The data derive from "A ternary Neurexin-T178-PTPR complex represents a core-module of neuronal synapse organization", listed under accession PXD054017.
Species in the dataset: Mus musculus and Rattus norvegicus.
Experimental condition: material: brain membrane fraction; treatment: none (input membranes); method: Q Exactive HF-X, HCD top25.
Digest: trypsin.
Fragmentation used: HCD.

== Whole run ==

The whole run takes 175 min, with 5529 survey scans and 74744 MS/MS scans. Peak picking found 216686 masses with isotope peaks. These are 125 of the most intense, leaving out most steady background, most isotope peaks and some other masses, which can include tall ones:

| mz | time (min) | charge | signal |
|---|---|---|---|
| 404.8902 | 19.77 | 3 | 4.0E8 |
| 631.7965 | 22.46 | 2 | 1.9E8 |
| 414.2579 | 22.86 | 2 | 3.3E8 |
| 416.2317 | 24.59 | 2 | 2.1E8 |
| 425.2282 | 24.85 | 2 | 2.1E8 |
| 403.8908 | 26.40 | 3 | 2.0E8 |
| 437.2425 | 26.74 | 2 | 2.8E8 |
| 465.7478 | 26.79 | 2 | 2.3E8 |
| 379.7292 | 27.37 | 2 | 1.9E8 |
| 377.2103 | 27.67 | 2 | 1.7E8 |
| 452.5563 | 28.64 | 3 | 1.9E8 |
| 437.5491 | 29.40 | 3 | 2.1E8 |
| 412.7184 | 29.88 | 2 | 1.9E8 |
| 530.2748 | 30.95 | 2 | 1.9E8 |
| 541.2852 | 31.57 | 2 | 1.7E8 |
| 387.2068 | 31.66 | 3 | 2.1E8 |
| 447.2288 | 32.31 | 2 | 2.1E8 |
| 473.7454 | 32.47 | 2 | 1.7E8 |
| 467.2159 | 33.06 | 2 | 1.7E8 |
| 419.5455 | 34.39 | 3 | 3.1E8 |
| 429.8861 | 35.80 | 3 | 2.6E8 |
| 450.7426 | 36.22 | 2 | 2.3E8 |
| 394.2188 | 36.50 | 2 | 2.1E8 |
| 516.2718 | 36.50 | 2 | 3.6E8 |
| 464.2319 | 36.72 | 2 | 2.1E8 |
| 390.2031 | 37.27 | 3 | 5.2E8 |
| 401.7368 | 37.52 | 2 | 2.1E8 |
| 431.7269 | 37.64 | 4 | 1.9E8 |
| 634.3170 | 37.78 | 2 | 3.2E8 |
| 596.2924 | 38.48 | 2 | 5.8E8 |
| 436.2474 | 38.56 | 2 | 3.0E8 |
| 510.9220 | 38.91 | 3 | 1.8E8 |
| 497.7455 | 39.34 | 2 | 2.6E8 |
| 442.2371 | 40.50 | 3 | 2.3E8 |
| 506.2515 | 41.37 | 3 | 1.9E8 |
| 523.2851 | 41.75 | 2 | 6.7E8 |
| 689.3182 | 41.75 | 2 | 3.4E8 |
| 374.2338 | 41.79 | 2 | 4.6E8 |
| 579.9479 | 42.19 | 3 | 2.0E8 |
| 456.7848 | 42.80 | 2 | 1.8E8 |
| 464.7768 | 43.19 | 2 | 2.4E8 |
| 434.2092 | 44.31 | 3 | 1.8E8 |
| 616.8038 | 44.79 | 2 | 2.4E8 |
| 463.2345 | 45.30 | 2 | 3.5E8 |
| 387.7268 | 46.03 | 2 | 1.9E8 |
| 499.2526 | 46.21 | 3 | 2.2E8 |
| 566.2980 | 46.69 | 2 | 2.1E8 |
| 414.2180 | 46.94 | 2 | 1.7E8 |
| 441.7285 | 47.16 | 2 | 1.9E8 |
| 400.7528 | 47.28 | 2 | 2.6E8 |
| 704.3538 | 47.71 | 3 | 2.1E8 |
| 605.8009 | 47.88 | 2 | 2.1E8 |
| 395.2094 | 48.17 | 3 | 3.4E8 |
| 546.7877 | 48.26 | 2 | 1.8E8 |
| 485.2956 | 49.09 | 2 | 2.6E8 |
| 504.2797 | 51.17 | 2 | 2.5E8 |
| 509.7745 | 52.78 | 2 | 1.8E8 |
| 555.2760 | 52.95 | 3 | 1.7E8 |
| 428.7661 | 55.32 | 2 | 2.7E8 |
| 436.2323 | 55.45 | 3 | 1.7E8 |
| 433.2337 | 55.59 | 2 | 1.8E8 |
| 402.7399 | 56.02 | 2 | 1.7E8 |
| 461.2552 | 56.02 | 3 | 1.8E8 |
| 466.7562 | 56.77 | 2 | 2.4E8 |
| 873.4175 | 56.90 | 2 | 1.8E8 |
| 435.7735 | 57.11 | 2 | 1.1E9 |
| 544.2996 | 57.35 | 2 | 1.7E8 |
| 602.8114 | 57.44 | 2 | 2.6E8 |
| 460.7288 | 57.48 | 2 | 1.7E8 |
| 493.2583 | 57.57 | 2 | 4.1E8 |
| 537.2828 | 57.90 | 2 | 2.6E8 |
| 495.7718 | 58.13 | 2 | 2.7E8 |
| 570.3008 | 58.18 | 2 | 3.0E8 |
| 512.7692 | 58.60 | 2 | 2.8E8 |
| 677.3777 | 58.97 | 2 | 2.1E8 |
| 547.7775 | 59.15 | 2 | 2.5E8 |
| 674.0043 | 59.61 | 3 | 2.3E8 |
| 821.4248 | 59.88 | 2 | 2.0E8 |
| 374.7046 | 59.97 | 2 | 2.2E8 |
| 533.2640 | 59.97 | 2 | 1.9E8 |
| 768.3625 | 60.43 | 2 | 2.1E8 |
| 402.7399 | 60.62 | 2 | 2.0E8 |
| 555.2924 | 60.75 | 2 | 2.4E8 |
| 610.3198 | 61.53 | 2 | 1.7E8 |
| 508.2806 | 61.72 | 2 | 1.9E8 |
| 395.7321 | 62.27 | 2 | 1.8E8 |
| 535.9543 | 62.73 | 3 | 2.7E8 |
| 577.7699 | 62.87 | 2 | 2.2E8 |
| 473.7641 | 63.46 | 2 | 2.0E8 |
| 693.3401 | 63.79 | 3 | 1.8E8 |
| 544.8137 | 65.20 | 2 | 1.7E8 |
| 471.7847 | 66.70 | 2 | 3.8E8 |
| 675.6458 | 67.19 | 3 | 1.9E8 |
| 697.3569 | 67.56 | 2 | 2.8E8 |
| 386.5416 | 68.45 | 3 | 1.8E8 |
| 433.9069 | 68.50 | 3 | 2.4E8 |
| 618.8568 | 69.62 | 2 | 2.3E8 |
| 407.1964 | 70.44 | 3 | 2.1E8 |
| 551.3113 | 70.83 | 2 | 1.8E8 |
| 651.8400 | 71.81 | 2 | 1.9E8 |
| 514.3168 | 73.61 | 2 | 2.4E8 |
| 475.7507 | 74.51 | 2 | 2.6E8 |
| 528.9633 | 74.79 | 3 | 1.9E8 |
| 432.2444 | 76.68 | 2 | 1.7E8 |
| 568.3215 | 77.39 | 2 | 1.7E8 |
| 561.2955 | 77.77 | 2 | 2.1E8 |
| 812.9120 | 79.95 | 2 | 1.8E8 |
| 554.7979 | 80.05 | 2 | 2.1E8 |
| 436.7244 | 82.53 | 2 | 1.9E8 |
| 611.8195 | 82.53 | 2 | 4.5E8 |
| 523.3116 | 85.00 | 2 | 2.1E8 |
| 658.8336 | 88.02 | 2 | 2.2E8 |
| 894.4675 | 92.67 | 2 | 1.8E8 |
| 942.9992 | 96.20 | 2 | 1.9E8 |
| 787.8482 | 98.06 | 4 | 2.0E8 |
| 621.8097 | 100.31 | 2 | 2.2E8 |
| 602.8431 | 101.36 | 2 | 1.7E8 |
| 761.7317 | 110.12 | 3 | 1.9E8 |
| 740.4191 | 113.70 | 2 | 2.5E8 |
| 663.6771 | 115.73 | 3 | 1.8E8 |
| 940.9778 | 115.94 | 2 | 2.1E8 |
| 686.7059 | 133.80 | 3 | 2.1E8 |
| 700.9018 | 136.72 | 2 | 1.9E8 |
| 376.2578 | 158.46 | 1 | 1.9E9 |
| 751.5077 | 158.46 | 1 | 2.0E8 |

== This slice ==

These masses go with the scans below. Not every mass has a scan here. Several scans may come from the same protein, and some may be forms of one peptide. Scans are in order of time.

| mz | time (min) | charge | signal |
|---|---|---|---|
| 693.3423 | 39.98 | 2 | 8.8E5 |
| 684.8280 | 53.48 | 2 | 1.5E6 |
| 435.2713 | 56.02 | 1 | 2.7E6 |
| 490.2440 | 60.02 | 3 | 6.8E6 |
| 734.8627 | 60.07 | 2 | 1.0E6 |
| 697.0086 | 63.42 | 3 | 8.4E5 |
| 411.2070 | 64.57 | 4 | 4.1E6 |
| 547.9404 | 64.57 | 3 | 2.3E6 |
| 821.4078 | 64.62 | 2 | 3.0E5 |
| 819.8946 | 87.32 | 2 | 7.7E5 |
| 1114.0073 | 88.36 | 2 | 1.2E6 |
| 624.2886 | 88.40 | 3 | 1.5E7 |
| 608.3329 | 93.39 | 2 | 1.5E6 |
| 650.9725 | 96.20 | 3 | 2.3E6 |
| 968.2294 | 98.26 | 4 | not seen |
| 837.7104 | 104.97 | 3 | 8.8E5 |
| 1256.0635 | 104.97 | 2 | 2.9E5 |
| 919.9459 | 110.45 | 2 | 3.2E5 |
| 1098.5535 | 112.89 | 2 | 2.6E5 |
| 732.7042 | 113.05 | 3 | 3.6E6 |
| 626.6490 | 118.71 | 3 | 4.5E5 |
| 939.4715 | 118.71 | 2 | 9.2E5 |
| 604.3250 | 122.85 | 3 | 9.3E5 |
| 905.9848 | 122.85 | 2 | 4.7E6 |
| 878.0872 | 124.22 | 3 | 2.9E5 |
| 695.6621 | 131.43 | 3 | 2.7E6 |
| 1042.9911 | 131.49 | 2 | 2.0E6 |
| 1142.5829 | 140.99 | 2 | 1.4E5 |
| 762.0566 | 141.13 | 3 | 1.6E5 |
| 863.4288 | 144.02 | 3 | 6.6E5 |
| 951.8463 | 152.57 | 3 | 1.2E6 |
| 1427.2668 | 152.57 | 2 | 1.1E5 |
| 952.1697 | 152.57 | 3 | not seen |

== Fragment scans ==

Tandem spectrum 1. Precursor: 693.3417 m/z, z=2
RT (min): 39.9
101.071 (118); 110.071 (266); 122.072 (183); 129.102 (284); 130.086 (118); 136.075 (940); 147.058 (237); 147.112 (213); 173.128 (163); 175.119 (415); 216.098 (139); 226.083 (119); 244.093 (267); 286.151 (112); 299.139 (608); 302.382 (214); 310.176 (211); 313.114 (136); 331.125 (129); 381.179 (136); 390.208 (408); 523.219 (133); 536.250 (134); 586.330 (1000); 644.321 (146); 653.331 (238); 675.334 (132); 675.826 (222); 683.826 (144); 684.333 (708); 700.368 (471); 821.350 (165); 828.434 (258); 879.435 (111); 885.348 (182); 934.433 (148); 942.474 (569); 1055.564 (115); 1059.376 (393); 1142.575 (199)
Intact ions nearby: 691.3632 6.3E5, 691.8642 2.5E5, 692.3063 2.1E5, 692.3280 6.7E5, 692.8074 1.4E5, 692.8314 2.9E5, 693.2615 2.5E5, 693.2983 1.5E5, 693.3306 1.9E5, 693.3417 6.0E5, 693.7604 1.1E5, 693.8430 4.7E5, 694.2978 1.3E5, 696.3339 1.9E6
Fragment annotation: y1 175.119, y3 390.208, y5 586.330, y6 700.368, y7 828.434, y8 942.474, y9 1055.564, y10 1142.575, b2 244.093, b3 331.125, y2-NH3 286.151, b2-H2O 226.083, b3-H2O 313.114, a1 101.071, a2 216.098, precursor-H2O(2+) 684.333
Top hit: QDSLNQNPVSQR
Match confidence: 99%
From: Glutamate receptor ionotropic, NMDA 2A (Grin2a, P35436)

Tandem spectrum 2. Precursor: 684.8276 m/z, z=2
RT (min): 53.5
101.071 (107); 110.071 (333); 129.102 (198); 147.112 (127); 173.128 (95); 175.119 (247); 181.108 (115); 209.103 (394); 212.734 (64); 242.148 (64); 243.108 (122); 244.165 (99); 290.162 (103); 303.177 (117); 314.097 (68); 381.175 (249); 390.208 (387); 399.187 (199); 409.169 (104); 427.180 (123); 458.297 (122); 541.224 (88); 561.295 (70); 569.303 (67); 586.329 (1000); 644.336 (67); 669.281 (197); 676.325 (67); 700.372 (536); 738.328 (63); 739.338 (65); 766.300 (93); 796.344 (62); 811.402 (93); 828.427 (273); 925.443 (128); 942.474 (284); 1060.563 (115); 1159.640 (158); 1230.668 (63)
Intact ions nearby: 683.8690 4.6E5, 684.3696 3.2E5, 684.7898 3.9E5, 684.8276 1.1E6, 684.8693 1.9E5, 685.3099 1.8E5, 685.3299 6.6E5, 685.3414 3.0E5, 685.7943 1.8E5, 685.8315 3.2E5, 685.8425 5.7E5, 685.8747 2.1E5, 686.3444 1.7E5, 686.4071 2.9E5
Compared with scan 1, this peptide measures about 17.03 Da lighter. The peaks in common include scan 1's y1, y3, y5, y6, y7 and y8. Shifted by that mass: that scan's b3 to 314.097.
Fragment annotation: y1 175.119, y2 303.177, y3 390.208, y5 586.329, y6 700.372, y7 828.427, y8 942.474, b3 314.097, b4 427.180, b5 541.224, b6 669.281, y5-NH3 569.303, y7-NH3 811.402, y8-NH3 925.443, b4-H2O 409.169, b7-NH3 766.300, a4 399.187, int NQ 243.108, imm Q 101.071
Top hit: (pyro)-QDSLNQNPVSQR
Match confidence: 99%
From: Glutamate receptor ionotropic, NMDA 2A (Grin2a, P35436)

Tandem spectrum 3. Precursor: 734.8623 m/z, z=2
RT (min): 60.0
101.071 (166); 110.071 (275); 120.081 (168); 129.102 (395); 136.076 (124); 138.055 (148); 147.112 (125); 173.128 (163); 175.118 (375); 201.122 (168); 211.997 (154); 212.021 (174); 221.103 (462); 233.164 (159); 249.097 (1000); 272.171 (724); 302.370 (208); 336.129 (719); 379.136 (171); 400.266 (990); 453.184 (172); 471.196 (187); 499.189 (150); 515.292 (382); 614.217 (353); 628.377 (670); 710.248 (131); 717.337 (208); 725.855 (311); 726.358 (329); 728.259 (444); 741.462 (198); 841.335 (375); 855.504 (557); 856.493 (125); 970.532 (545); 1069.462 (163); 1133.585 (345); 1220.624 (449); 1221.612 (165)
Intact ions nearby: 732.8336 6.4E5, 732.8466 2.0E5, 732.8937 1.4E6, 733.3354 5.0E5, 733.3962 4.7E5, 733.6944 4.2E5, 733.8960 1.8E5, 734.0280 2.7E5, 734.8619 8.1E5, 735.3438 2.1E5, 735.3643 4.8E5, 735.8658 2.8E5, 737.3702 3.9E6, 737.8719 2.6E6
Fragment annotation: y1 175.118, y2 272.171, y3 400.266, y4 515.292, y5 628.377, y6 741.462, y7 855.504, y8 970.532, y9 1133.585, y10 1220.624, b2 249.097, b3 336.129, b4 499.189, b5 614.217, b6 728.259, b7 841.335, b9 1069.462, b6-H2O 710.248, a2 221.103, a4 471.196, precursor-H2O(2+) 725.855, precursor-NH3(2+) 726.358, imm Q 101.071, imm H 110.071, imm Y 136.076, y10+i 1221.612
Top hit: (pyro)-QHSYDNILDKPR
Match confidence: 99%
From: Glutamate receptor ionotropic, NMDA 2A (Grin2a, P35436)

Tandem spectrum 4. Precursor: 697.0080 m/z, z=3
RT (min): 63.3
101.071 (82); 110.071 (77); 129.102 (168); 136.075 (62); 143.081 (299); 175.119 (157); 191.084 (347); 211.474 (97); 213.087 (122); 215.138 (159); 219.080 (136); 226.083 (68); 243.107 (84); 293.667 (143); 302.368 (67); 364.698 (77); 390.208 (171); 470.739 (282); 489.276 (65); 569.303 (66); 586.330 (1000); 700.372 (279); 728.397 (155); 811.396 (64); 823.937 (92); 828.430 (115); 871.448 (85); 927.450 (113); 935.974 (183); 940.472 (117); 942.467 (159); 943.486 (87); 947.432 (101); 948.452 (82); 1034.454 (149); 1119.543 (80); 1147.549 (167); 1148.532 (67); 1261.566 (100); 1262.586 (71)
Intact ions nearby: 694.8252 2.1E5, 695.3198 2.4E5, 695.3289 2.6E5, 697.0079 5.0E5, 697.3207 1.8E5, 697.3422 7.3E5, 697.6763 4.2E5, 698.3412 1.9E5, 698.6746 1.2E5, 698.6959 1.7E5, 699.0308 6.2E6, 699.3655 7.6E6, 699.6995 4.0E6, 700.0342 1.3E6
Compared with scan 1, the neutral mass is about 703.33 Da heavier. Shared peaks include scan 1's y1, y3, y5, y6, y7 and y8. Moved by the same mass: that scan's b2 to 947.432 (b8 here), b3 to 1034.454 (b9 here).
Fragment annotation: y1 175.119, y3 390.208, y4 489.276, y5 586.330, y5(2+) 293.667, y6 700.372, y7 828.430, y8 942.467, y15(2+) 871.448, y16(2+) 935.974, b2 219.080, b8 947.432, b9 1034.454, b10 1147.549, b11 1261.566, y5-NH3 569.303, y7-NH3 811.396, y16-NH3(2+) 927.450, a2 191.084, a10 1119.543, int NQ 243.107, imm Q 101.071, y8+i 943.486, b11+i 1262.586
Top hit: SMESLRQDSLNQNPVSQR
Match confidence: 99%
From: Glutamate receptor ionotropic, NMDA 2A (Grin2a, P35436)

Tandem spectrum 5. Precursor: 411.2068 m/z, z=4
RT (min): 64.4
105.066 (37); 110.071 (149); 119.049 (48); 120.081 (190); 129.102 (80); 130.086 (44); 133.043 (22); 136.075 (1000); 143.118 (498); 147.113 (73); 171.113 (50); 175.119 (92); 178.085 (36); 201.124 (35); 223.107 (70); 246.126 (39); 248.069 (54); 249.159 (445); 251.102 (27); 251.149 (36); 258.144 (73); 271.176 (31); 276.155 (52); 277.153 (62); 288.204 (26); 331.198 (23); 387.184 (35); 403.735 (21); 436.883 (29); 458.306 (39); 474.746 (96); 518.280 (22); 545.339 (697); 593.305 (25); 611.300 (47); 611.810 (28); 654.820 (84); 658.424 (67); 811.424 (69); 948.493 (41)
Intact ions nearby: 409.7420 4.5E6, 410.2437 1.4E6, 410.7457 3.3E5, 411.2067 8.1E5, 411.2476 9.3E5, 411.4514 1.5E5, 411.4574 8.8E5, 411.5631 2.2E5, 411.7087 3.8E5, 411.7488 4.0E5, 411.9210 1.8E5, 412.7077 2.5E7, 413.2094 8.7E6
Fragment annotation: y1 147.113, y2 276.155, y4 518.280, y7 811.424, y8 948.493, y8(2+) 474.746, y10(2+) 611.300, y11(2+) 654.820, y11(3+) 436.883, b2 171.113, y1-H2O 129.102, y1-NH3 130.086, y2-H2O 258.144, y3-H2O 387.184, a2 143.118, int YS-CO 223.107, int SC(cam) 248.069, int IY-CO 249.159, int YS 251.102, int IH 251.149, int IY 277.153, imm H 110.071, imm C(cam) 133.043, imm Y 136.075, y10(2+)+i 611.810
Top hit: GIYSC(cam)IHGVHIEEK
Match confidence: 99%
From: Glutamate receptor ionotropic, NMDA 2A (Grin2a, P35436)

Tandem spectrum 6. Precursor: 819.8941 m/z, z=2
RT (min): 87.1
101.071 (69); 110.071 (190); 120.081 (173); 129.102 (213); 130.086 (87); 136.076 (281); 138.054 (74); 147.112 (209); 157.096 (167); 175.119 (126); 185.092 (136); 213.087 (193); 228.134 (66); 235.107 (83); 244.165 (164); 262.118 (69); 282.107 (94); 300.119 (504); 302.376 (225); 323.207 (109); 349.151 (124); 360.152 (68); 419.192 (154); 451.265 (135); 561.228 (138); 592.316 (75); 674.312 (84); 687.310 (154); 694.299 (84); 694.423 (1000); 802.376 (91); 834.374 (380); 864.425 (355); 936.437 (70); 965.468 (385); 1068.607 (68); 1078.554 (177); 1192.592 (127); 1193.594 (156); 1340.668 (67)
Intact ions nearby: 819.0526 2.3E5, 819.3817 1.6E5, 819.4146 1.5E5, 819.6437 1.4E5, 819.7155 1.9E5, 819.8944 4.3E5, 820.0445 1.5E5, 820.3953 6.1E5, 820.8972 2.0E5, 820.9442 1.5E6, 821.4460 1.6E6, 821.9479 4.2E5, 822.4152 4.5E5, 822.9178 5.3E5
Fragment annotation: y1 147.112, y5 592.316, y8 864.425, y9 965.468, y10 1078.554, y11 1192.592, b2 185.092, b3 300.119, b5 561.228, b6 674.312, y1-H2O 129.102, y1-NH3 130.086, b3-H2O 282.107, a2 157.096, int PDF 360.152, imm Q 101.071, imm F 120.081, y11+i 1193.594
Top hit: SPDFNLTGSQSNMLK
Match confidence: 99%
From: Glutamate receptor ionotropic, NMDA 2A (Grin2a, P35436)

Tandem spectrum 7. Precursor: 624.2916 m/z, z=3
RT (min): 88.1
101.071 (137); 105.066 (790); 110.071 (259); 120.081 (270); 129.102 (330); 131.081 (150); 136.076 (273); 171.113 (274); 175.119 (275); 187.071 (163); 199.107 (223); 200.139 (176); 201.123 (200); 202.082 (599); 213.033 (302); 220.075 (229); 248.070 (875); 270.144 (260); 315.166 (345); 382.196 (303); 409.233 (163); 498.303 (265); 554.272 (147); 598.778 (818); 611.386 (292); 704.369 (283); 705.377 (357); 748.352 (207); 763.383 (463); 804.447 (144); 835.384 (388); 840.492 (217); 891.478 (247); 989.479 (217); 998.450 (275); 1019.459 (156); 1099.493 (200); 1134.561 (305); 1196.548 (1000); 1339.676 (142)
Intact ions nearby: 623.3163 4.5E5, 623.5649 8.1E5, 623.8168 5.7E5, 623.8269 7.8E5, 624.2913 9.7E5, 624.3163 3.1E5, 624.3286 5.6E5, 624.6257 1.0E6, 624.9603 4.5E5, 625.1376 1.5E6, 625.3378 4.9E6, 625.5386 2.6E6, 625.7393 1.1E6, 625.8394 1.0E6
Fragment annotation: y1 175.119, y4 554.272, y6 748.352, y7 835.384, y8 998.450, y9 1099.493, y10 1196.548, y10(2+) 598.778, b2 248.070, b9-NH3 1019.459, a2 220.075, int PT-CO 171.113, int PT 199.107, int LS 201.123, int SN 202.082, int LSN 315.166, imm H 110.071, imm F 120.081, imm Y 136.076
Top hit: SC(cam)LSNLPTYSGHFTMR
Match confidence: 99%
From: Glutamate receptor ionotropic, NMDA 2A (Grin2a, P35436)

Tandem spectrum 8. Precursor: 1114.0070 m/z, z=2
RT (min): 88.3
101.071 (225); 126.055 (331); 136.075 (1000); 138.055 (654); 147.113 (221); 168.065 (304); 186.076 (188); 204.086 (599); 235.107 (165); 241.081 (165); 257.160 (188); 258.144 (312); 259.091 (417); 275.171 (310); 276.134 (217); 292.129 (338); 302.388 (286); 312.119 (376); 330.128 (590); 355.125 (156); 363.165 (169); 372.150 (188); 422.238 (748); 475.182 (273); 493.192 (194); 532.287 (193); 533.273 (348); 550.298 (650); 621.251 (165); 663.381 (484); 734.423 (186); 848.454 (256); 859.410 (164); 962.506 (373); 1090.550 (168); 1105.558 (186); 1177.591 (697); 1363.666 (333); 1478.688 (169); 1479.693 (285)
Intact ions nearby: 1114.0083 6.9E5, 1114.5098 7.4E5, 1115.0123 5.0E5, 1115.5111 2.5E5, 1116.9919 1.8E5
Fragment annotation: y1 147.113, y2 275.171, y3 422.238, y4 550.298, y5 663.381, y6 734.423, y7 848.454, y8 962.506, y9 1090.550, y10 1177.591, y11 1363.666, y12 1478.688, b2 259.091, b3 330.128, b4 493.192, b5 621.251, y2-H2O 257.160, y2-NH3 258.144, y4-H2O 532.287, y4-NH3 533.273, y14-NH3(2+) 859.410, b2-H2O 241.081, b3-H2O 312.119, b4-H2O 475.182, int AY 235.107, int QF 276.134, int YQ 292.129, int AYQ 363.165, int QQD 372.150, imm Q 101.071, imm Y 136.075, y12+i 1479.693
Top hit: EEAYQQDWSQNNALQFQK
Match confidence: 99%
From: Glutamate receptor ionotropic, NMDA 2A (Grin2a, P35436)

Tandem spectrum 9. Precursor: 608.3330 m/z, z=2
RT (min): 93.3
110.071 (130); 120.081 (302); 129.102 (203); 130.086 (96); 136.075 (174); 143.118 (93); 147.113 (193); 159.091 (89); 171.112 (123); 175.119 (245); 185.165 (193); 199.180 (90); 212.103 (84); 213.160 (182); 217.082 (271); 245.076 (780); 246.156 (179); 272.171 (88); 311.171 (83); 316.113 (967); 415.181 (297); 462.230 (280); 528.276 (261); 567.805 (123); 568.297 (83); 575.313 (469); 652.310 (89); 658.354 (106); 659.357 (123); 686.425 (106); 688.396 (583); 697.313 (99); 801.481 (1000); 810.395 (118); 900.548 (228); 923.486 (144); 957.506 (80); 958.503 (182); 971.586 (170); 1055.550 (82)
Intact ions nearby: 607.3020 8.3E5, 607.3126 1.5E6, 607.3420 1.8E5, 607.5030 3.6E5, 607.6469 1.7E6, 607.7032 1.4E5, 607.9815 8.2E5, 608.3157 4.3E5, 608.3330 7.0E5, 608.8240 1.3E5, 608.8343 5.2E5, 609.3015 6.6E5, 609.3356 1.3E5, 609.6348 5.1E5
Fragment annotation: y1 175.119, y2 246.156, y4 462.230, y5 575.313, y6 688.396, y7 801.481, y8 900.548, y9 971.586, b2 245.076, b3 316.113, b4 415.181, a2 217.082, int AV-CO 143.118, int AV 171.112, int VL-CO 185.165, int VL 213.160
Top hit: DEAVLILSEAR
Match confidence: 99%
From: Glutamate receptor ionotropic, NMDA 2A (Grin2a, P35436)

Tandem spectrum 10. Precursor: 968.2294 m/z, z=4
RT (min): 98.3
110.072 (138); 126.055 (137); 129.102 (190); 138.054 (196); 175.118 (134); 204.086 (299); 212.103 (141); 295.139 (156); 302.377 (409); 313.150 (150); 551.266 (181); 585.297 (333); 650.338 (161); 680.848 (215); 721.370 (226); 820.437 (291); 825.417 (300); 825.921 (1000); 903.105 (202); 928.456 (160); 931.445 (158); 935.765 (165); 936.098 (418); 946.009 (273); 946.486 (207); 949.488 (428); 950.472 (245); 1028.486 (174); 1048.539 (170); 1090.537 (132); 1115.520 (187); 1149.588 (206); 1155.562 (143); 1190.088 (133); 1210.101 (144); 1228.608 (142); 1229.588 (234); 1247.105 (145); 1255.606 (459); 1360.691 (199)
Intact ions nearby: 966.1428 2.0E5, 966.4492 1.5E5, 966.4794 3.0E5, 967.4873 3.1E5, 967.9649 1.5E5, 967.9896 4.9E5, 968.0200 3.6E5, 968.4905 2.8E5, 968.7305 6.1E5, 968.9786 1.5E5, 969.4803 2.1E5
Fragment annotation: y5 551.266, y6 650.338, y7 721.370, y8 820.437, y9 949.488, y10 1048.539, y11 1149.588, y13 1360.691, y13(2+) 680.848, b19(2+) 1090.537, b22(2+) 1255.606, y1-H2O 129.102, y18-H2O(2+) 950.472, b22-NH3(2+) 1247.105, int PNT-H2O 295.139, int PNT 313.150, imm H 110.072
Top hit: HKDSLSNYVFQGQHPLTLNESNPNTVEVAVSTESK
Match confidence: 90%
From: Glutamate receptor ionotropic, NMDA 2A (Grin2a, P35436)

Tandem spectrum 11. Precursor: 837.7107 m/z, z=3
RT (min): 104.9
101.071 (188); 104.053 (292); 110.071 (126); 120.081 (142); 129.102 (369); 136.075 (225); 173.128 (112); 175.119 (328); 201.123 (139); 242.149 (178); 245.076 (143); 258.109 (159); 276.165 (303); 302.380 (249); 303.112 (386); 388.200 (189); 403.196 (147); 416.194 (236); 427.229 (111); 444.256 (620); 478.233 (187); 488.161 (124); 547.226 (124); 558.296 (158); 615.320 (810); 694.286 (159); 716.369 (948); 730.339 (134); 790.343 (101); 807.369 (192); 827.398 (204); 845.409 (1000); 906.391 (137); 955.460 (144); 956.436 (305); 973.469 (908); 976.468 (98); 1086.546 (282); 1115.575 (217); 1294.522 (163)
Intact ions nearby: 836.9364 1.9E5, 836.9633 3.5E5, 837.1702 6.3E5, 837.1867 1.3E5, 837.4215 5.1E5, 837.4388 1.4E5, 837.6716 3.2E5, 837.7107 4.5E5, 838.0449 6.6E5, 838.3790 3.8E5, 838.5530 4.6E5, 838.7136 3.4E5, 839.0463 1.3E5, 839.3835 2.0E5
Fragment annotation: y1 175.119, y2 276.165, y4 444.256, y5 558.296, y6 615.320, y7 716.369, y8 845.409, y9 973.469, y10 1086.546, b3 303.112, b4 416.194, b6 694.286, b7 807.369, b11 1294.522, y4-NH3 427.229, y8-H2O 827.398, y9-H2O 955.460, y9-NH3 956.436, y9-H2O(2+) 478.233, b7-NH3 790.343, a4 388.200, int LQ 242.149, int DE 245.076, int QE 258.109, int DEDQ 488.161, imm Q 101.071, imm M 104.053, imm Y 136.075
Top hit: MGNLYDIDEDQMLQETGNPATR
Match confidence: 99%
From: Glutamate receptor ionotropic, NMDA 2A (Grin2a, P35436)

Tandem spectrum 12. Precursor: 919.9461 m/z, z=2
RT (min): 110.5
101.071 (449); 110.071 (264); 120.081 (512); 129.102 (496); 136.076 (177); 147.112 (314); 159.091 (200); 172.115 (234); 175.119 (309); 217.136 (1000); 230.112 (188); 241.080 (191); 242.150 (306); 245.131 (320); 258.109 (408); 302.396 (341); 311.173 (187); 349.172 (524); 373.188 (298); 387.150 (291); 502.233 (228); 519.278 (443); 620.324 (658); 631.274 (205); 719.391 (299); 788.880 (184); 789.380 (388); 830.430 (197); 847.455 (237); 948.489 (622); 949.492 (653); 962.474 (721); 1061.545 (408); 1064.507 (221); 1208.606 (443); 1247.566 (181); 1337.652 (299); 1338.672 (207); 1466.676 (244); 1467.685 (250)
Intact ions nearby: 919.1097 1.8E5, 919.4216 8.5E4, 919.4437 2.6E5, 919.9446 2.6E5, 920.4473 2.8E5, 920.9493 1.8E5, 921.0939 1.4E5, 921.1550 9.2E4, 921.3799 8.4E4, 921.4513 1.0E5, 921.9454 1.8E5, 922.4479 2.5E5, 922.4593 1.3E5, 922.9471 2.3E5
Fragment annotation: y1 147.112, y3 349.172, y5 519.278, y6 620.324, y7 719.391, y8 847.455, y9 962.474, y10 1061.545, y11 1208.606, y12 1337.652, y13 1466.676, b2 245.131, b3 373.188, b4 502.233, b5 631.274, y1-H2O 129.102, y8-NH3 830.430, y14-H2O(2+) 788.880, y14-NH3(2+) 789.380, a2 217.136, int QE-CO 230.112, int IQ 242.150, int QE 258.109, int QEE 387.150, imm Q 101.071, imm F 120.081, y12+i 1338.672, y13+i 1467.685
Top hit: MIQEEFVDQVTGLSDK
Match confidence: 99%
From: Glutamate receptor ionotropic, NMDA 2A (Grin2a, P35436)

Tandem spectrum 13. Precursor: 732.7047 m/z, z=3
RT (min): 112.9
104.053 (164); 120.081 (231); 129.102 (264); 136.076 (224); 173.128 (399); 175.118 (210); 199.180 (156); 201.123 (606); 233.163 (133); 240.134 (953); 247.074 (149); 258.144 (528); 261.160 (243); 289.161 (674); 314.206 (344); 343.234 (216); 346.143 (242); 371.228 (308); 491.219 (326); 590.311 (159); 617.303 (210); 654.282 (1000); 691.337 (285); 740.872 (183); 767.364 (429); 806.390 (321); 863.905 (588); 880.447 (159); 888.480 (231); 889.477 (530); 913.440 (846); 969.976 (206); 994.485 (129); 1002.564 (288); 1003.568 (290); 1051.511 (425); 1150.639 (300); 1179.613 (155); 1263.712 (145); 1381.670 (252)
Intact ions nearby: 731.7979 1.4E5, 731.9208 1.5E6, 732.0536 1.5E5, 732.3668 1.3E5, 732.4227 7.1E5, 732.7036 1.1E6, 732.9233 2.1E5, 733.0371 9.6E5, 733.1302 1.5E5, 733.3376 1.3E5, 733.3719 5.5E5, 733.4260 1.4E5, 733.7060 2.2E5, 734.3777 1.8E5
Fragment annotation: y1 175.118, y2 289.161, y4 491.219, y5 654.282, y6 767.364, y7 880.447, y8 994.485, y9 1051.511, y10 1179.613, y10(2+) 590.311, y12 1381.670, y12(2+) 691.337, y13(2+) 740.872, y14(2+) 806.390, y15(2+) 863.905, y16(2+) 913.440, y17(2+) 969.976, b3 258.144, b4 371.228, b3-H2O 240.134, a4 343.234, int SL-CO 173.128, int SL 201.123, int DM 247.074, int SLI 314.206, int VDM 346.143, imm M 104.053, imm Y 136.076
Top hit: GSLIVDMVSDKGNLIYSDNR
Match confidence: 99%
From: Glutamate receptor ionotropic, NMDA 2A (Grin2a, P35436)

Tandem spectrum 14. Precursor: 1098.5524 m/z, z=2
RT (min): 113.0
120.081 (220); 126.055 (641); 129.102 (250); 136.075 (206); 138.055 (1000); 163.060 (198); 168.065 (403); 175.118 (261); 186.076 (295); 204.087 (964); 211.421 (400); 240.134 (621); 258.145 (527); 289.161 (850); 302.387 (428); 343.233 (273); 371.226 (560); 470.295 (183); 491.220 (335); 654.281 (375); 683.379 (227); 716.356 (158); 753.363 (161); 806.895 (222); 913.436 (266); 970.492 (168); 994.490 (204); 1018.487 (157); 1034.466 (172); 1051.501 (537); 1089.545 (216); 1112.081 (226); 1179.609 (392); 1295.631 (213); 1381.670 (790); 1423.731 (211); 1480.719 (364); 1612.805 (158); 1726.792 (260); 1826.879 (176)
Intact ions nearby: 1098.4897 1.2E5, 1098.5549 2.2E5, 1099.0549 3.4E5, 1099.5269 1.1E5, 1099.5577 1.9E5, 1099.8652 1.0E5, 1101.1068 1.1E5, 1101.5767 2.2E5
Same neutral mass as scan 13, at another charge and at about the same time. Shared peaks include that scan's y2, y4, y5, y8, y9, y10, y12 and y16(2+).
Fragment annotation: y1 175.118, y2 289.161, y4 491.220, y5 654.281, y8 994.490, y9 1051.501, y10 1179.609, y12 1381.670, y13 1480.719, y15 1726.792, y16(2+) 913.436, b3 258.145, b4 371.226, b5 470.295, b7 716.356, y9-NH3 1034.466, b3-H2O 240.134, a4 343.233, precursor-H2O(2+) 1089.545, imm Y 136.075
Top hit: GSLIVDMVSDKGNLIYSDNR
Match confidence: 99%
From: Glutamate receptor ionotropic, NMDA 2A (Grin2a, P35436)

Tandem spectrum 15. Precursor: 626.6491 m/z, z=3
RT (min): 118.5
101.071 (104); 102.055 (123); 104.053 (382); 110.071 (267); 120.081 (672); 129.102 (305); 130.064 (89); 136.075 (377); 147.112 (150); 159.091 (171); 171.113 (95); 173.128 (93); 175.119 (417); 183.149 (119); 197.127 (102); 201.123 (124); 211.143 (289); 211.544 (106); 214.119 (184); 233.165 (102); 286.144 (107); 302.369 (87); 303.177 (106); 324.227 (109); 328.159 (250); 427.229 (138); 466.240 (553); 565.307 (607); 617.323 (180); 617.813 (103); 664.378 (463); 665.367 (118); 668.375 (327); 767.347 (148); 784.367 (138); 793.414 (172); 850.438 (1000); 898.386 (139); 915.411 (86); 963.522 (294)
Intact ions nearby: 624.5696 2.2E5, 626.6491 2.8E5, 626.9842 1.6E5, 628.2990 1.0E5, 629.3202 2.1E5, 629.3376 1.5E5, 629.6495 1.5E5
Fragment annotation: y1 175.119, y2 303.177, y3 466.240, y4 565.307, y5 664.378, y6 793.414, y7 850.438, y8 963.522, b2 214.119, b3 328.159, b4 427.229, b7 784.367, b8 915.411, b7-NH3 767.347, b8-NH3 898.386, int IG 171.113, int GEV 286.144, imm Q 101.071, imm E 102.055, imm M 104.053, imm Y 136.075, imm W 159.091
Top hit: VNNVWNGMIGEVVYQR
Match confidence: 99%
From: Glutamate receptor ionotropic, NMDA 2A (Grin2a, P35436)

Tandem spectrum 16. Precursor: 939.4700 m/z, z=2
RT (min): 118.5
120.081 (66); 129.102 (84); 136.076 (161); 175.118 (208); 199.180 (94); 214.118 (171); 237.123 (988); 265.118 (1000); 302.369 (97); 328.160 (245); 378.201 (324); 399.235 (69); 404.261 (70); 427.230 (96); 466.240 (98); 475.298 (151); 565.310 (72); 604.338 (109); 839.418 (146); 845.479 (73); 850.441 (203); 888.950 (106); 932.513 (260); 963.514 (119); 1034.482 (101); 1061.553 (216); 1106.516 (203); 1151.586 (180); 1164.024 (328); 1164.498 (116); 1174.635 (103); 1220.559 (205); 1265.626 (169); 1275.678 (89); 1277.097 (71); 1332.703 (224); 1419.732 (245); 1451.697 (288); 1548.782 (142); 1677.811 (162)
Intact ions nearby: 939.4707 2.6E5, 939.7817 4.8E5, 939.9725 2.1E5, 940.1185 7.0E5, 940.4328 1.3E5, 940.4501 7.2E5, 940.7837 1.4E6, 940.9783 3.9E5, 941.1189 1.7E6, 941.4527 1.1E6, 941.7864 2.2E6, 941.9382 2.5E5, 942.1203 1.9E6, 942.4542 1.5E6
Same neutral mass as scan 15, in a different charge state and at about the same time. Recurring here: scan 15's b2, b3, b4, y1, y3, y4, y7 and y8.
Fragment annotation: y1 175.118, y3 466.240, y4 565.310, y7 850.441, y8 963.514, y10 1151.586, y11 1265.626, y12 1451.697, b2 214.118, b3 328.160, b4 427.230, a4 399.235, imm Y 136.076
Top hit: VNNVWNGMIGEVVYQR
Match confidence: 99%
From: Glutamate receptor ionotropic, NMDA 2A (Grin2a, P35436)
Further peaks fit a co-eluting peptide: TYLLDGSC(cam)MVEESGTLESQLEATKR (3+, m/z 939.78): b2 265.118, b3 378.201, y3 404.261, y4 475.298, y5 604.338, y7 845.479, y8 932.513, y9 1061.553, y10 1174.635, y11 1275.678, y12 1332.703, y13 1419.732, y14 1548.782, y15 1677.811

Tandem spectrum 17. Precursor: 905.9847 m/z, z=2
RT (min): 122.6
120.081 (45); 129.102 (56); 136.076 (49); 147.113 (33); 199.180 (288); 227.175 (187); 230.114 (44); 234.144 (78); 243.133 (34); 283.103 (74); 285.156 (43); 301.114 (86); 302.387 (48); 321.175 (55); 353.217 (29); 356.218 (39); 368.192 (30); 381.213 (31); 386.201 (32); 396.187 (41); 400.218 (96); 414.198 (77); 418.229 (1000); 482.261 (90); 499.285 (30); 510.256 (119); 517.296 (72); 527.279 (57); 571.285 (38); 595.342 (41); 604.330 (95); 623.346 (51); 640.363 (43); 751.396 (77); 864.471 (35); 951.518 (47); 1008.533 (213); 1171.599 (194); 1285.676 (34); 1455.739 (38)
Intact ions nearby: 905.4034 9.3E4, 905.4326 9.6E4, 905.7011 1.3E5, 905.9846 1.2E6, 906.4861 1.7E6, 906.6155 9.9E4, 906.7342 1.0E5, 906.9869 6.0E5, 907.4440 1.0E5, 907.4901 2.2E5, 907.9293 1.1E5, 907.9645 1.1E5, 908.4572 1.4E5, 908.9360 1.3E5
Fragment annotation: y1 147.113, y2 234.144, y3 321.175, y4 418.229, y5 517.296, y6 604.330, y7 751.396, y8 864.471, y9 951.518, y10 1008.533, y11 1171.599, y14 1455.739, b2 227.175, b3 356.218, b5 527.279, b6 640.363, y1-H2O 129.102, y4-H2O 400.218, y5-H2O 499.285, b5-NH3 510.256, b6-NH3 623.346, a2 199.180, int LE 243.133, int EGN-H2O 283.103, int GNL 285.156, int EGN 301.114, int LEGN 414.198, imm F 120.081, imm Y 136.076
Top hit: LLEGNLYGSLFSVPSSK
Match confidence: 99%
From: Glutamate receptor ionotropic, NMDA 2A (Grin2a, P35436)

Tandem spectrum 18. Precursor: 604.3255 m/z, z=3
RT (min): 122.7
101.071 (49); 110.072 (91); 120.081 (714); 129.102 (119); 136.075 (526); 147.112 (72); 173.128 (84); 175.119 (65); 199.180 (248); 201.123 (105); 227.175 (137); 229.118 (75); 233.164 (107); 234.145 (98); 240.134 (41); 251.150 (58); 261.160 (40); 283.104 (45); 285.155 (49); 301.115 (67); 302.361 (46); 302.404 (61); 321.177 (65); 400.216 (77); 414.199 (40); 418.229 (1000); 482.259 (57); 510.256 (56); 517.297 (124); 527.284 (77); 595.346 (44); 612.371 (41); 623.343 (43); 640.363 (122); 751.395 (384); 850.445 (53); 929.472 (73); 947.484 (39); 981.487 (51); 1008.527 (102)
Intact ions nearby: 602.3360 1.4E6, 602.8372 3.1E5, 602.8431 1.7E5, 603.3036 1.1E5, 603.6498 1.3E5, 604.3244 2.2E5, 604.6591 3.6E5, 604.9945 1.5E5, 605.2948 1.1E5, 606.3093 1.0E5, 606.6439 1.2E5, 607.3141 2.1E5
Same neutral mass as scan 17, at another charge and at about the same time. Shared peaks include scan 17's b6, y1, y2, y3, y4, y5, y7 and y10.
Fragment annotation: y1 147.112, y2 234.145, y3 321.177, y4 418.229, y5 517.297, y7 751.395, y10 1008.527, b2 227.175, b5 527.284, b6 640.363, b9 947.484, y1-H2O 129.102, y4-H2O 400.216, b5-NH3 510.256, b6-NH3 623.343, b9-H2O 929.472, a2 199.180, a6 612.371, int SL-CO 173.128, int SL 201.123, int LF-CO 233.164, int LF 261.160, int EGN-H2O 283.104, int GNL 285.155, int EGN 301.115, int LEGN 414.199, imm F 120.081, imm Y 136.075
Top hit: LLEGNLYGSLFSVPSSK
Match confidence: 99%
From: Glutamate receptor ionotropic, NMDA 2A (Grin2a, P35436)

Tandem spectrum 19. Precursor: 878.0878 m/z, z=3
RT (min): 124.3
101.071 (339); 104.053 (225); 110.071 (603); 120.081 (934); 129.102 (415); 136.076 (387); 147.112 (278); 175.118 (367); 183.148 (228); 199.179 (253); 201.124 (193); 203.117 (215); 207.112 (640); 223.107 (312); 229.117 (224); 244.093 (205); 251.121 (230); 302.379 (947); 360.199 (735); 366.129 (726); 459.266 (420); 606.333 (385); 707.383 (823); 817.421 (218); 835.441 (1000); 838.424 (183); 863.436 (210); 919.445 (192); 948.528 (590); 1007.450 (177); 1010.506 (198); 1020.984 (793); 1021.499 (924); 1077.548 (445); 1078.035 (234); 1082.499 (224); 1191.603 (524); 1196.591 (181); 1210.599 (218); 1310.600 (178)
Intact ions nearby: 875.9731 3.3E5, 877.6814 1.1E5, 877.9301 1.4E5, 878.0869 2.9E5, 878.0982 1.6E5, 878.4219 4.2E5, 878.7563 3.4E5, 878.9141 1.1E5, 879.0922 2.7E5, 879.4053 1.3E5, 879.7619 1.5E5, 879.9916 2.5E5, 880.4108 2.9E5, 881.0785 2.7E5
Fragment annotation: y1 175.118, y3 360.199, y4 459.266, y5 606.333, y6 707.383, y7 835.441, y8 948.528, y9 1077.548, y10 1191.603, b8 863.436, b9 1010.506, b12 1310.600, y7-H2O 817.421, a2 207.112, int SI 201.124, int EN 244.093, imm Q 101.071, imm M 104.053, imm F 120.081
Top hit: SFQGKDSIFGENMNELQTFVANR
Match confidence: 99%
From: Glutamate receptor ionotropic, NMDA 2A (Grin2a, P35436)

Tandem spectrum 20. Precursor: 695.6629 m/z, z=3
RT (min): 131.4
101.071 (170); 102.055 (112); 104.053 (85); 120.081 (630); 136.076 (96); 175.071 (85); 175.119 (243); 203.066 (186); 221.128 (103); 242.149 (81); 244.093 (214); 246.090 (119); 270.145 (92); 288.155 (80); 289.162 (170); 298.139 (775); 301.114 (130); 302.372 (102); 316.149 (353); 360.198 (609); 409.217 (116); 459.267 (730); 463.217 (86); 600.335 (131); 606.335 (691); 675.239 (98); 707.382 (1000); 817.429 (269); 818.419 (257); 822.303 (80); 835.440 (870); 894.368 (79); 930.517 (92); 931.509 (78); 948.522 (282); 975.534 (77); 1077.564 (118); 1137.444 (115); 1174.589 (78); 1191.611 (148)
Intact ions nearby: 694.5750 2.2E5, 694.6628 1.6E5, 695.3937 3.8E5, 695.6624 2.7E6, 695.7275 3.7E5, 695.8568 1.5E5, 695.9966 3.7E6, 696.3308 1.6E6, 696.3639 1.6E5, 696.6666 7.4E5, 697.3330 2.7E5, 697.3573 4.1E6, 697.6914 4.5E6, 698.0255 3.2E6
Compared with scan 19, the neutral mass is about 547.27 Da lighter. Shared peaks include scan 19's y3, y4, y5, y6, y7, y8, y9 and y10.
Fragment annotation: y1 175.119, y2 289.162, y3 360.198, y4 459.267, y5 606.335, y6 707.382, y7 835.440, y8 948.522, y9 1077.564, y10 1191.611, b2 203.066, b3 316.149, b4 463.217, b8 894.368, b10 1137.444, y7-H2O 817.429, y7-NH3 818.419, y7-H2O(2+) 409.217, y8-H2O 930.517, y10-NH3 1174.589, b3-H2O 298.139, a2 175.071, a3 288.155, int LQ 242.149, int EN 244.093, int NM 246.090, int GEN 301.114, imm Q 101.071, imm E 102.055, imm M 104.053, imm F 120.081, y8-H2O+i 931.509
Top hit: DSIFGENMNELQTFVANR
Match confidence: 99%
From: Glutamate receptor ionotropic, NMDA 2A (Grin2a, P35436)

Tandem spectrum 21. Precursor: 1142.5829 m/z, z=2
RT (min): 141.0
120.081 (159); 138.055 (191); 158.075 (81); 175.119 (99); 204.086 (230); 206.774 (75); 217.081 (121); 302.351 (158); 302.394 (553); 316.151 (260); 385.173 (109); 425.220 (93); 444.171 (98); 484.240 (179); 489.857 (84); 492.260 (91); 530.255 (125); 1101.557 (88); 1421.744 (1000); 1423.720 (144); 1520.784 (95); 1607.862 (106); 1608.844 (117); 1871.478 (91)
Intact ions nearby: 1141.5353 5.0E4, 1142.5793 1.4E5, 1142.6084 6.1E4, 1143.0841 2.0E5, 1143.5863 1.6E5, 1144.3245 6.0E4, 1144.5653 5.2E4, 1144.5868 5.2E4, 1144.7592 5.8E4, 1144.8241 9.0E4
Fragment annotation: y1 175.119, y4 492.260, y13 1421.744, y15 1607.862, b2 217.081, b3 316.151, b5 530.255, imm F 120.081, y15+i 1608.844
Top hit: SEVVDFSVPFVETGISVMVSR
Match confidence: 90%
From: Glutamate receptor ionotropic, NMDA 2A (Grin2a, P35436)

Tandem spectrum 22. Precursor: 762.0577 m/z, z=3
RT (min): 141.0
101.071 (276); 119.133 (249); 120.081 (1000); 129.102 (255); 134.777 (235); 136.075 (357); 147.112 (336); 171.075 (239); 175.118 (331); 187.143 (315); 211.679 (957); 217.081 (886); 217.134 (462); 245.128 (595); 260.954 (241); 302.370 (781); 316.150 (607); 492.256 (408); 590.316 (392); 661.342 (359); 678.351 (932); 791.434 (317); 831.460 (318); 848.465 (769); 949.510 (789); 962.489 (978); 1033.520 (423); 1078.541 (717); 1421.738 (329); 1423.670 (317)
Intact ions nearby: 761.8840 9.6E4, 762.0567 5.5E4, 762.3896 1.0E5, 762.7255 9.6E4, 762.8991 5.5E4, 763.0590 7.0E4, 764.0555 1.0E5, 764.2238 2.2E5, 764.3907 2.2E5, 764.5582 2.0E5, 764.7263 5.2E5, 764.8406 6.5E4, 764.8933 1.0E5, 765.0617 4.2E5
Same neutral mass as scan 21, at another charge and at about the same time. The peaks in common include scan 21's b2, b3, y1, y4 and y13.
Fragment annotation: y1 175.118, y4 492.256, y6 678.351, y7 791.434, y8 848.465, y9 949.510, y10 1078.541, y13 1421.738, b2 217.081, b3 316.150, y2-NH3 245.128, y6-NH3 661.342, imm F 120.081
Top hit: SEVVDFSVPFVETGISVMVSR
Match confidence: 99%
From: Glutamate receptor ionotropic, NMDA 2A (Grin2a, P35436)

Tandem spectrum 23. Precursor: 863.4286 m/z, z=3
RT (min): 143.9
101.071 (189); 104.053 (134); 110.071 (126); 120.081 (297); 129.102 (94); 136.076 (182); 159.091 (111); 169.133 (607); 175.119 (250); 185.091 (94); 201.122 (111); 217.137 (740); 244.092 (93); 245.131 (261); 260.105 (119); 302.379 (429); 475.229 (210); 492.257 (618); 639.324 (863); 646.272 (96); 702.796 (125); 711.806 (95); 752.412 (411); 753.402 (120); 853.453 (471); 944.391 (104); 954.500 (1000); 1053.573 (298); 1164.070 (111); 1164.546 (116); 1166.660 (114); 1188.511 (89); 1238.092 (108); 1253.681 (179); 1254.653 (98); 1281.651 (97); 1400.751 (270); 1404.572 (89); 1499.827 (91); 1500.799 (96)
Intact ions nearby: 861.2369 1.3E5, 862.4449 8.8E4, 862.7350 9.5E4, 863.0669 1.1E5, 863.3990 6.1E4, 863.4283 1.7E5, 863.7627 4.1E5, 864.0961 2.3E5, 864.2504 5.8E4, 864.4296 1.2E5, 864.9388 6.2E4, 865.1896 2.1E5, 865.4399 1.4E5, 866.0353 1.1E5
Fragment annotation: y1 175.119, y4 492.257, y5 639.324, y6 752.412, y7 853.453, y8 954.500, y9 1053.573, y10 1166.660, y11 1253.681, y12 1400.751, y13 1499.827, y20(2+) 1238.092, b2 245.131, b9 1188.511, b11(2+) 711.806, y4-NH3 475.229, y19-NH3(2+) 1164.070, b11-H2O(2+) 702.796, a2 217.137, int SL 201.122, int QD 244.092, int MQ 260.105, imm Q 101.071, imm M 104.053, imm H 110.071, imm F 120.081, imm Y 136.076, imm W 159.091, y6+i 753.402
Top hit: IMQDYDWHVFSLVTTIFPGYR
Match confidence: 99%
From: Glutamate receptor ionotropic, NMDA 2A (Grin2a, P35436)

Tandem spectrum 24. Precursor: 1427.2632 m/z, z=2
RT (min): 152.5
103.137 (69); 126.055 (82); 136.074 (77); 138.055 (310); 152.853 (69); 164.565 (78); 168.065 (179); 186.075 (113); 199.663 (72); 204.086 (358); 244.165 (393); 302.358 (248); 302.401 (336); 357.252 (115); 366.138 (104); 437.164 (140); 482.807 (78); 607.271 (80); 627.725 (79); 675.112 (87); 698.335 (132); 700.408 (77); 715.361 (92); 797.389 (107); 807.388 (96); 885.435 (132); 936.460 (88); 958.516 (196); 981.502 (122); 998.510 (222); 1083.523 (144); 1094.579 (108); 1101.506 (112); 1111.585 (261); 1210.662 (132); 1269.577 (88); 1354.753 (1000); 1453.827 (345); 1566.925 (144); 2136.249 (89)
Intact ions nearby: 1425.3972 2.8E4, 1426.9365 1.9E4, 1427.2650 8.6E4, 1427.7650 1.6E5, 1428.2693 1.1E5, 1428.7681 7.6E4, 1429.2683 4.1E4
Fragment annotation: y2 244.165, y3 357.252, y6 700.408, y9 958.516, y13 1354.753, y14 1453.827, y15 1566.925, b8 807.388, b10 1101.506, b9-H2O 936.460, b10-H2O 1083.523, b11-H2O 1269.577, int TGYD 437.164, imm Y 136.074
Top hit: SLGLTGYDFFWIVPSLVSGNTELIPK
Match confidence: 90%
From: Glutamate receptor ionotropic, NMDA 2A (Grin2a, P35436)

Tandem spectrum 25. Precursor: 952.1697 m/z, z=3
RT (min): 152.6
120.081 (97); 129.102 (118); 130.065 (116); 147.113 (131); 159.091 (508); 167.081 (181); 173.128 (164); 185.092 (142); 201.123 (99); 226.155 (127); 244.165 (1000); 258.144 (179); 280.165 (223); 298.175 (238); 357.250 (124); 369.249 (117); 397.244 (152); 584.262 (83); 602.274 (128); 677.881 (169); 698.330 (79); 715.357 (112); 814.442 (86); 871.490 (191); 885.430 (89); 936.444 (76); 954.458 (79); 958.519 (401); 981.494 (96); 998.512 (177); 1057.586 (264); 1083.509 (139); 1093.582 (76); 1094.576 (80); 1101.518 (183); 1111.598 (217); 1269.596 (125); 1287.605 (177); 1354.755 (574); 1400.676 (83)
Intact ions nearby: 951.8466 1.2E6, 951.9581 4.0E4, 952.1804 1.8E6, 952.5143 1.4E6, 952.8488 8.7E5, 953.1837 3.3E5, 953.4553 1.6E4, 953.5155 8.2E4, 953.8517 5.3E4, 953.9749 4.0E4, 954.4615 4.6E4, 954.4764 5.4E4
Fragment annotation: y1 147.113, y2 244.165, y3 357.250, y8 871.490, y9 958.519, y10 1057.586, y13 1354.755, y13(2+) 677.881, b2 201.123, b3 258.144, b9 954.458, b10 1101.518, b11 1287.605, b12 1400.676, y1-H2O 129.102, y2-H2O 226.155, b9-H2O 936.444, b10-H2O 1083.509, b11-H2O 1269.596, a2 173.128, int PS-H2O 167.081, int PS 185.092, int PSL-H2O 280.165, int PSL 298.175, int IVPS 397.244, imm F 120.081, imm W 159.091
Top hit: SLGLTGYDFFWIVPSLVSGNTELIPK at M+1
Match confidence: 45%
Close rivals: none of these (confidence 55%)
From: Glutamate receptor ionotropic, NMDA 2A (Grin2a, P35436), if the peptide is right

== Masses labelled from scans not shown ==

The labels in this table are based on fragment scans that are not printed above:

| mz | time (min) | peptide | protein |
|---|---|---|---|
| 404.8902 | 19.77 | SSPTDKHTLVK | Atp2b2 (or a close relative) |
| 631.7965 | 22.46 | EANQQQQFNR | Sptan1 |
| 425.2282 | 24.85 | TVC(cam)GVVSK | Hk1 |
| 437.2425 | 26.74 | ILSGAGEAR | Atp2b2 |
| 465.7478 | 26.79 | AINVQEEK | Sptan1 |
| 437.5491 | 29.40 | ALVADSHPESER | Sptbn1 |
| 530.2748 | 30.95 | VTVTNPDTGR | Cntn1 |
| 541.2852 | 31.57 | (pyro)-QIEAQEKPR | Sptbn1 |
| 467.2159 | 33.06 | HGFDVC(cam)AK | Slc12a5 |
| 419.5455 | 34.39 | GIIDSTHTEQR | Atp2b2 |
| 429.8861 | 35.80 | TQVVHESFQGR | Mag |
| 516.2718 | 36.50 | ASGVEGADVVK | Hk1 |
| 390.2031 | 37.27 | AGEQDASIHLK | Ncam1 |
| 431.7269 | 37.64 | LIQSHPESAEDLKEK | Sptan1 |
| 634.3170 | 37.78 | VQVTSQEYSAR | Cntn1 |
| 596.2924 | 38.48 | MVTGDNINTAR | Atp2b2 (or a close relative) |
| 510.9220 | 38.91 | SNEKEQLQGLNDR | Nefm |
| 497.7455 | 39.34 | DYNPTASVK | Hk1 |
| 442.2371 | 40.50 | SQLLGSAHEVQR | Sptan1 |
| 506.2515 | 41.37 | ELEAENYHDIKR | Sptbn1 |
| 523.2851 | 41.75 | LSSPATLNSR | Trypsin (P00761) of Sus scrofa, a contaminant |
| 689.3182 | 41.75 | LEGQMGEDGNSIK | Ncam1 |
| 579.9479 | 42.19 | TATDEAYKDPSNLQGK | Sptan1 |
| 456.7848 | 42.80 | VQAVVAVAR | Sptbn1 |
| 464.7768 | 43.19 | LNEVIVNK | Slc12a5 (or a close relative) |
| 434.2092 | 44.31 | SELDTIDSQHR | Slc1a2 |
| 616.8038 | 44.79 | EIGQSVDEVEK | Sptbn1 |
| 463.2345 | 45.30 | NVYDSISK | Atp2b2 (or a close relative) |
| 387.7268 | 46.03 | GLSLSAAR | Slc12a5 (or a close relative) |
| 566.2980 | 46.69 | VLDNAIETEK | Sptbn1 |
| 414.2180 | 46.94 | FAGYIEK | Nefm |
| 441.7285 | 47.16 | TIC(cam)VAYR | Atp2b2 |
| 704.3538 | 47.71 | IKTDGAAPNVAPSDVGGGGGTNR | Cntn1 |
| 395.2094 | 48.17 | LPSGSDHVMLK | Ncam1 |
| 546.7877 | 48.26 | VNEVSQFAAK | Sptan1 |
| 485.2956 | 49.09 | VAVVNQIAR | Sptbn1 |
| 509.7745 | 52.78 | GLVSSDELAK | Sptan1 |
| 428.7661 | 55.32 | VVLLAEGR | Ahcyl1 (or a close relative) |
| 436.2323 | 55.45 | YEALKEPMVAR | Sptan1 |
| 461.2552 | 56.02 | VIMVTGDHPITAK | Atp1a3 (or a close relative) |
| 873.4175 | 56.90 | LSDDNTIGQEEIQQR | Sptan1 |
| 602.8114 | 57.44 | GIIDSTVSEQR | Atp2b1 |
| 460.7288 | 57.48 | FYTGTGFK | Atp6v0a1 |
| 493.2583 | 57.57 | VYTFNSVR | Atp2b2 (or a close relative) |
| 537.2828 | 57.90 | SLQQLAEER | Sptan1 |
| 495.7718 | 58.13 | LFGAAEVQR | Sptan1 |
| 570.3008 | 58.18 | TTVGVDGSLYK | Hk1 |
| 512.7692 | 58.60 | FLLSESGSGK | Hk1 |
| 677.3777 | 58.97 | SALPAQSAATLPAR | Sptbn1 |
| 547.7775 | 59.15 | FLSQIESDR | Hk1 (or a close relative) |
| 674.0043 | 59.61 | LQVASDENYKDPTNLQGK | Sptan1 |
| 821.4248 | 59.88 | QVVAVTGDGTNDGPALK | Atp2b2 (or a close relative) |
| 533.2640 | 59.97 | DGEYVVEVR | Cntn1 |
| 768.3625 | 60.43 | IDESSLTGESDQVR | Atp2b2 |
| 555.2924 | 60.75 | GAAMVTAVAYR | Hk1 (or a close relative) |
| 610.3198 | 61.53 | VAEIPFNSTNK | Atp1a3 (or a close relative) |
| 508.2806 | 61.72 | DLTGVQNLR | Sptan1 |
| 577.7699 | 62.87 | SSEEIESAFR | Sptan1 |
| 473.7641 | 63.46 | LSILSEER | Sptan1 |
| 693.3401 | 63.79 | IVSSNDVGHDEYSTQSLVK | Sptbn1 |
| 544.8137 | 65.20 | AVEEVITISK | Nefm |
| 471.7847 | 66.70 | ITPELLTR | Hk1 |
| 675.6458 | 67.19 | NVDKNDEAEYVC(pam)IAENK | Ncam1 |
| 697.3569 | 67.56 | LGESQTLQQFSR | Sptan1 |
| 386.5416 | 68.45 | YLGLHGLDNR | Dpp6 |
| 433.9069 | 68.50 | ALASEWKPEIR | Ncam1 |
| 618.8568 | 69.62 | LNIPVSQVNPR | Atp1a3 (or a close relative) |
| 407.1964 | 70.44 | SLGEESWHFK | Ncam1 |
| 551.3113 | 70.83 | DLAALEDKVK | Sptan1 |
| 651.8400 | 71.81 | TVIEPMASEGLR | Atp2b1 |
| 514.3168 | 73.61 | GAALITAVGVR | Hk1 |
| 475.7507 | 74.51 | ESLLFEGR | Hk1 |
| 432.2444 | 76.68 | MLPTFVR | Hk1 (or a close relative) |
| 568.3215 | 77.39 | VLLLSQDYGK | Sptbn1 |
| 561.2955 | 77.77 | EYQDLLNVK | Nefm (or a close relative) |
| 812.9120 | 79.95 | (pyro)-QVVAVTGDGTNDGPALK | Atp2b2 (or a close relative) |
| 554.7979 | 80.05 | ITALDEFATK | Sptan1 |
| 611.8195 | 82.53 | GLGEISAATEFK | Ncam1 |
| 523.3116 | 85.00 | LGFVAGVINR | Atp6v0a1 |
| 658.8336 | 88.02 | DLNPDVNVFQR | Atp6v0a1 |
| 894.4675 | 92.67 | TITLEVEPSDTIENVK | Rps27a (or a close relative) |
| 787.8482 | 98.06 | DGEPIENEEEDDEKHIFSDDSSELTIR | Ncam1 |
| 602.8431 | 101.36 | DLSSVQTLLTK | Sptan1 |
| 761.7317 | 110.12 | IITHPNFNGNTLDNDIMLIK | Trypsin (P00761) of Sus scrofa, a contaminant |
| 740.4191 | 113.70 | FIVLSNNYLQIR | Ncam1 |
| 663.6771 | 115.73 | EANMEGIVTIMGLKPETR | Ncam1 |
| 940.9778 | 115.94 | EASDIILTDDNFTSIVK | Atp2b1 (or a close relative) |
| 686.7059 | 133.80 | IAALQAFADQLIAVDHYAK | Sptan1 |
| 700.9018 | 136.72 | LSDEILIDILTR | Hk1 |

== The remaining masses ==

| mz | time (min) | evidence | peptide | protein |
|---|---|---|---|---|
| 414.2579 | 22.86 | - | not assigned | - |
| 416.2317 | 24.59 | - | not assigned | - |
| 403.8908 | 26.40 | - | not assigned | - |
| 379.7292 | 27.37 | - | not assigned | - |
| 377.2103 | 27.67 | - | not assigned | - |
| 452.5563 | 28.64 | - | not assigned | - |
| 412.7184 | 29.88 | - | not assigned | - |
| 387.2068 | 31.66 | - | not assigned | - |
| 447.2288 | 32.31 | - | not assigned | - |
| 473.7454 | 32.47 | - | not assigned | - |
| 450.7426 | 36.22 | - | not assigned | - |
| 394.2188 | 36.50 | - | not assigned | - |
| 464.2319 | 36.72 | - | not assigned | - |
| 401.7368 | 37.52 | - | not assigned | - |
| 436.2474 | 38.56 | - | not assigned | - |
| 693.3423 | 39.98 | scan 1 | QDSLNQNPVSQR | Grin2a |
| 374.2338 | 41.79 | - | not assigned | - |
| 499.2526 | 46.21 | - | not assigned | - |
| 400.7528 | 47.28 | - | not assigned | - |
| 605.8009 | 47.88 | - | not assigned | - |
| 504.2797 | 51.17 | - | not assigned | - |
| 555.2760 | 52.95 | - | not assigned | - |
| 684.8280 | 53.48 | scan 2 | (pyro)-QDSLNQNPVSQR | Grin2a |
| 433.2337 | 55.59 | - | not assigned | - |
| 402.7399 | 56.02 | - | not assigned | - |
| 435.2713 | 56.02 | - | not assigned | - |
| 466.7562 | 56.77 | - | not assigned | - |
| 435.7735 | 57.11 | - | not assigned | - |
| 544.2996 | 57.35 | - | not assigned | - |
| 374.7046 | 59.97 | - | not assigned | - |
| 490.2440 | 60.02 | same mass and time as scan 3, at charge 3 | (pyro)-QHSYDNILDKPR | Grin2a |
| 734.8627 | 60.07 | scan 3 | (pyro)-QHSYDNILDKPR | Grin2a |
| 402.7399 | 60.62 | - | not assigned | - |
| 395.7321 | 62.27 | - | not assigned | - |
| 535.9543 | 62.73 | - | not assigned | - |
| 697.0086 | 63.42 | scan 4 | SMESLRQDSLNQNPVSQR | Grin2a |
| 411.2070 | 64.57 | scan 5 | GIYSC(cam)IHGVHIEEK | Grin2a |
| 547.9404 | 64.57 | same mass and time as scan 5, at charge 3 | GIYSC(cam)IHGVHIEEK | Grin2a |
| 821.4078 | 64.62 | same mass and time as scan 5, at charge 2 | GIYSC(cam)IHGVHIEEK | Grin2a |
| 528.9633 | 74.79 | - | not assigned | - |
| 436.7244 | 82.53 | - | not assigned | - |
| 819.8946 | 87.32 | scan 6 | SPDFNLTGSQSNMLK | Grin2a |
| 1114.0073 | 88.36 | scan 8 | EEAYQQDWSQNNALQFQK | Grin2a |
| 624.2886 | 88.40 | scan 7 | SC(cam)LSNLPTYSGHFTMR | Grin2a |
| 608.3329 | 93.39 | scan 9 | DEAVLILSEAR | Grin2a |
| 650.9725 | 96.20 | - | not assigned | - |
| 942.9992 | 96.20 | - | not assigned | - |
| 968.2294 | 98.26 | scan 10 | HKDSLSNYVFQGQHPLTLNESNPNTVEVAVSTESK | Grin2a |
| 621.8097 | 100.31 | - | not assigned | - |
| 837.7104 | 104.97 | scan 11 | MGNLYDIDEDQMLQETGNPATR | Grin2a |
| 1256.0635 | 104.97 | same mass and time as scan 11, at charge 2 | MGNLYDIDEDQMLQETGNPATR | Grin2a |
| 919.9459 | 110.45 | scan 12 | MIQEEFVDQVTGLSDK | Grin2a |
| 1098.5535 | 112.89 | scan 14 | GSLIVDMVSDKGNLIYSDNR | Grin2a |
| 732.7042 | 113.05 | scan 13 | GSLIVDMVSDKGNLIYSDNR | Grin2a |
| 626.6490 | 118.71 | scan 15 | VNNVWNGMIGEVVYQR | Grin2a |
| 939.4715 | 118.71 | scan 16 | VNNVWNGMIGEVVYQR | Grin2a |
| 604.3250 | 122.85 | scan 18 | LLEGNLYGSLFSVPSSK | Grin2a |
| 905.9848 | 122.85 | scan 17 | LLEGNLYGSLFSVPSSK | Grin2a |
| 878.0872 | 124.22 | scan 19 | SFQGKDSIFGENMNELQTFVANR | Grin2a |
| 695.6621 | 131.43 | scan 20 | DSIFGENMNELQTFVANR | Grin2a |
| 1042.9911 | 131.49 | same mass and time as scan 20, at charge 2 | DSIFGENMNELQTFVANR | Grin2a |
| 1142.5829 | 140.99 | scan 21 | SEVVDFSVPFVETGISVMVSR | Grin2a |
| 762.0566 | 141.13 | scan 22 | SEVVDFSVPFVETGISVMVSR | Grin2a |
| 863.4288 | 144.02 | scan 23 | IMQDYDWHVFSLVTTIFPGYR | Grin2a |
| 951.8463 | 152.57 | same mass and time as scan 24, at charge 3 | SLGLTGYDFFWIVPSLVSGNTELIPK | Grin2a |
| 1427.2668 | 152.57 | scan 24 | SLGLTGYDFFWIVPSLVSGNTELIPK | Grin2a |
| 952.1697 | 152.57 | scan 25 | SLGLTGYDFFWIVPSLVSGNTELIPK at M+1 (only a guess) | Grin2a, if the peptide is right |
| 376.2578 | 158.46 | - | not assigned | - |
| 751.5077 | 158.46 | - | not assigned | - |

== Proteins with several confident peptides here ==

- Scans 1, 2, 3, 4, 5, 6, 7, 8, 9, 10, 11, 12, 13, 14, 15, 16, 17, 18, 19, 20, 21, 22, 23 and 24: 19 peptides of Glutamate receptor ionotropic, NMDA 2A (Grin2a, P35436). These scans cover residues 161-181, 234-270, 489-504, 519-539, 653-668, 866-879, 882-896, 928-1005, 1017-1034, 1216-1231, 1242-1281, 1289-1300 and 1319-1335 of its 1464 residues. Scan 25 may belong here too.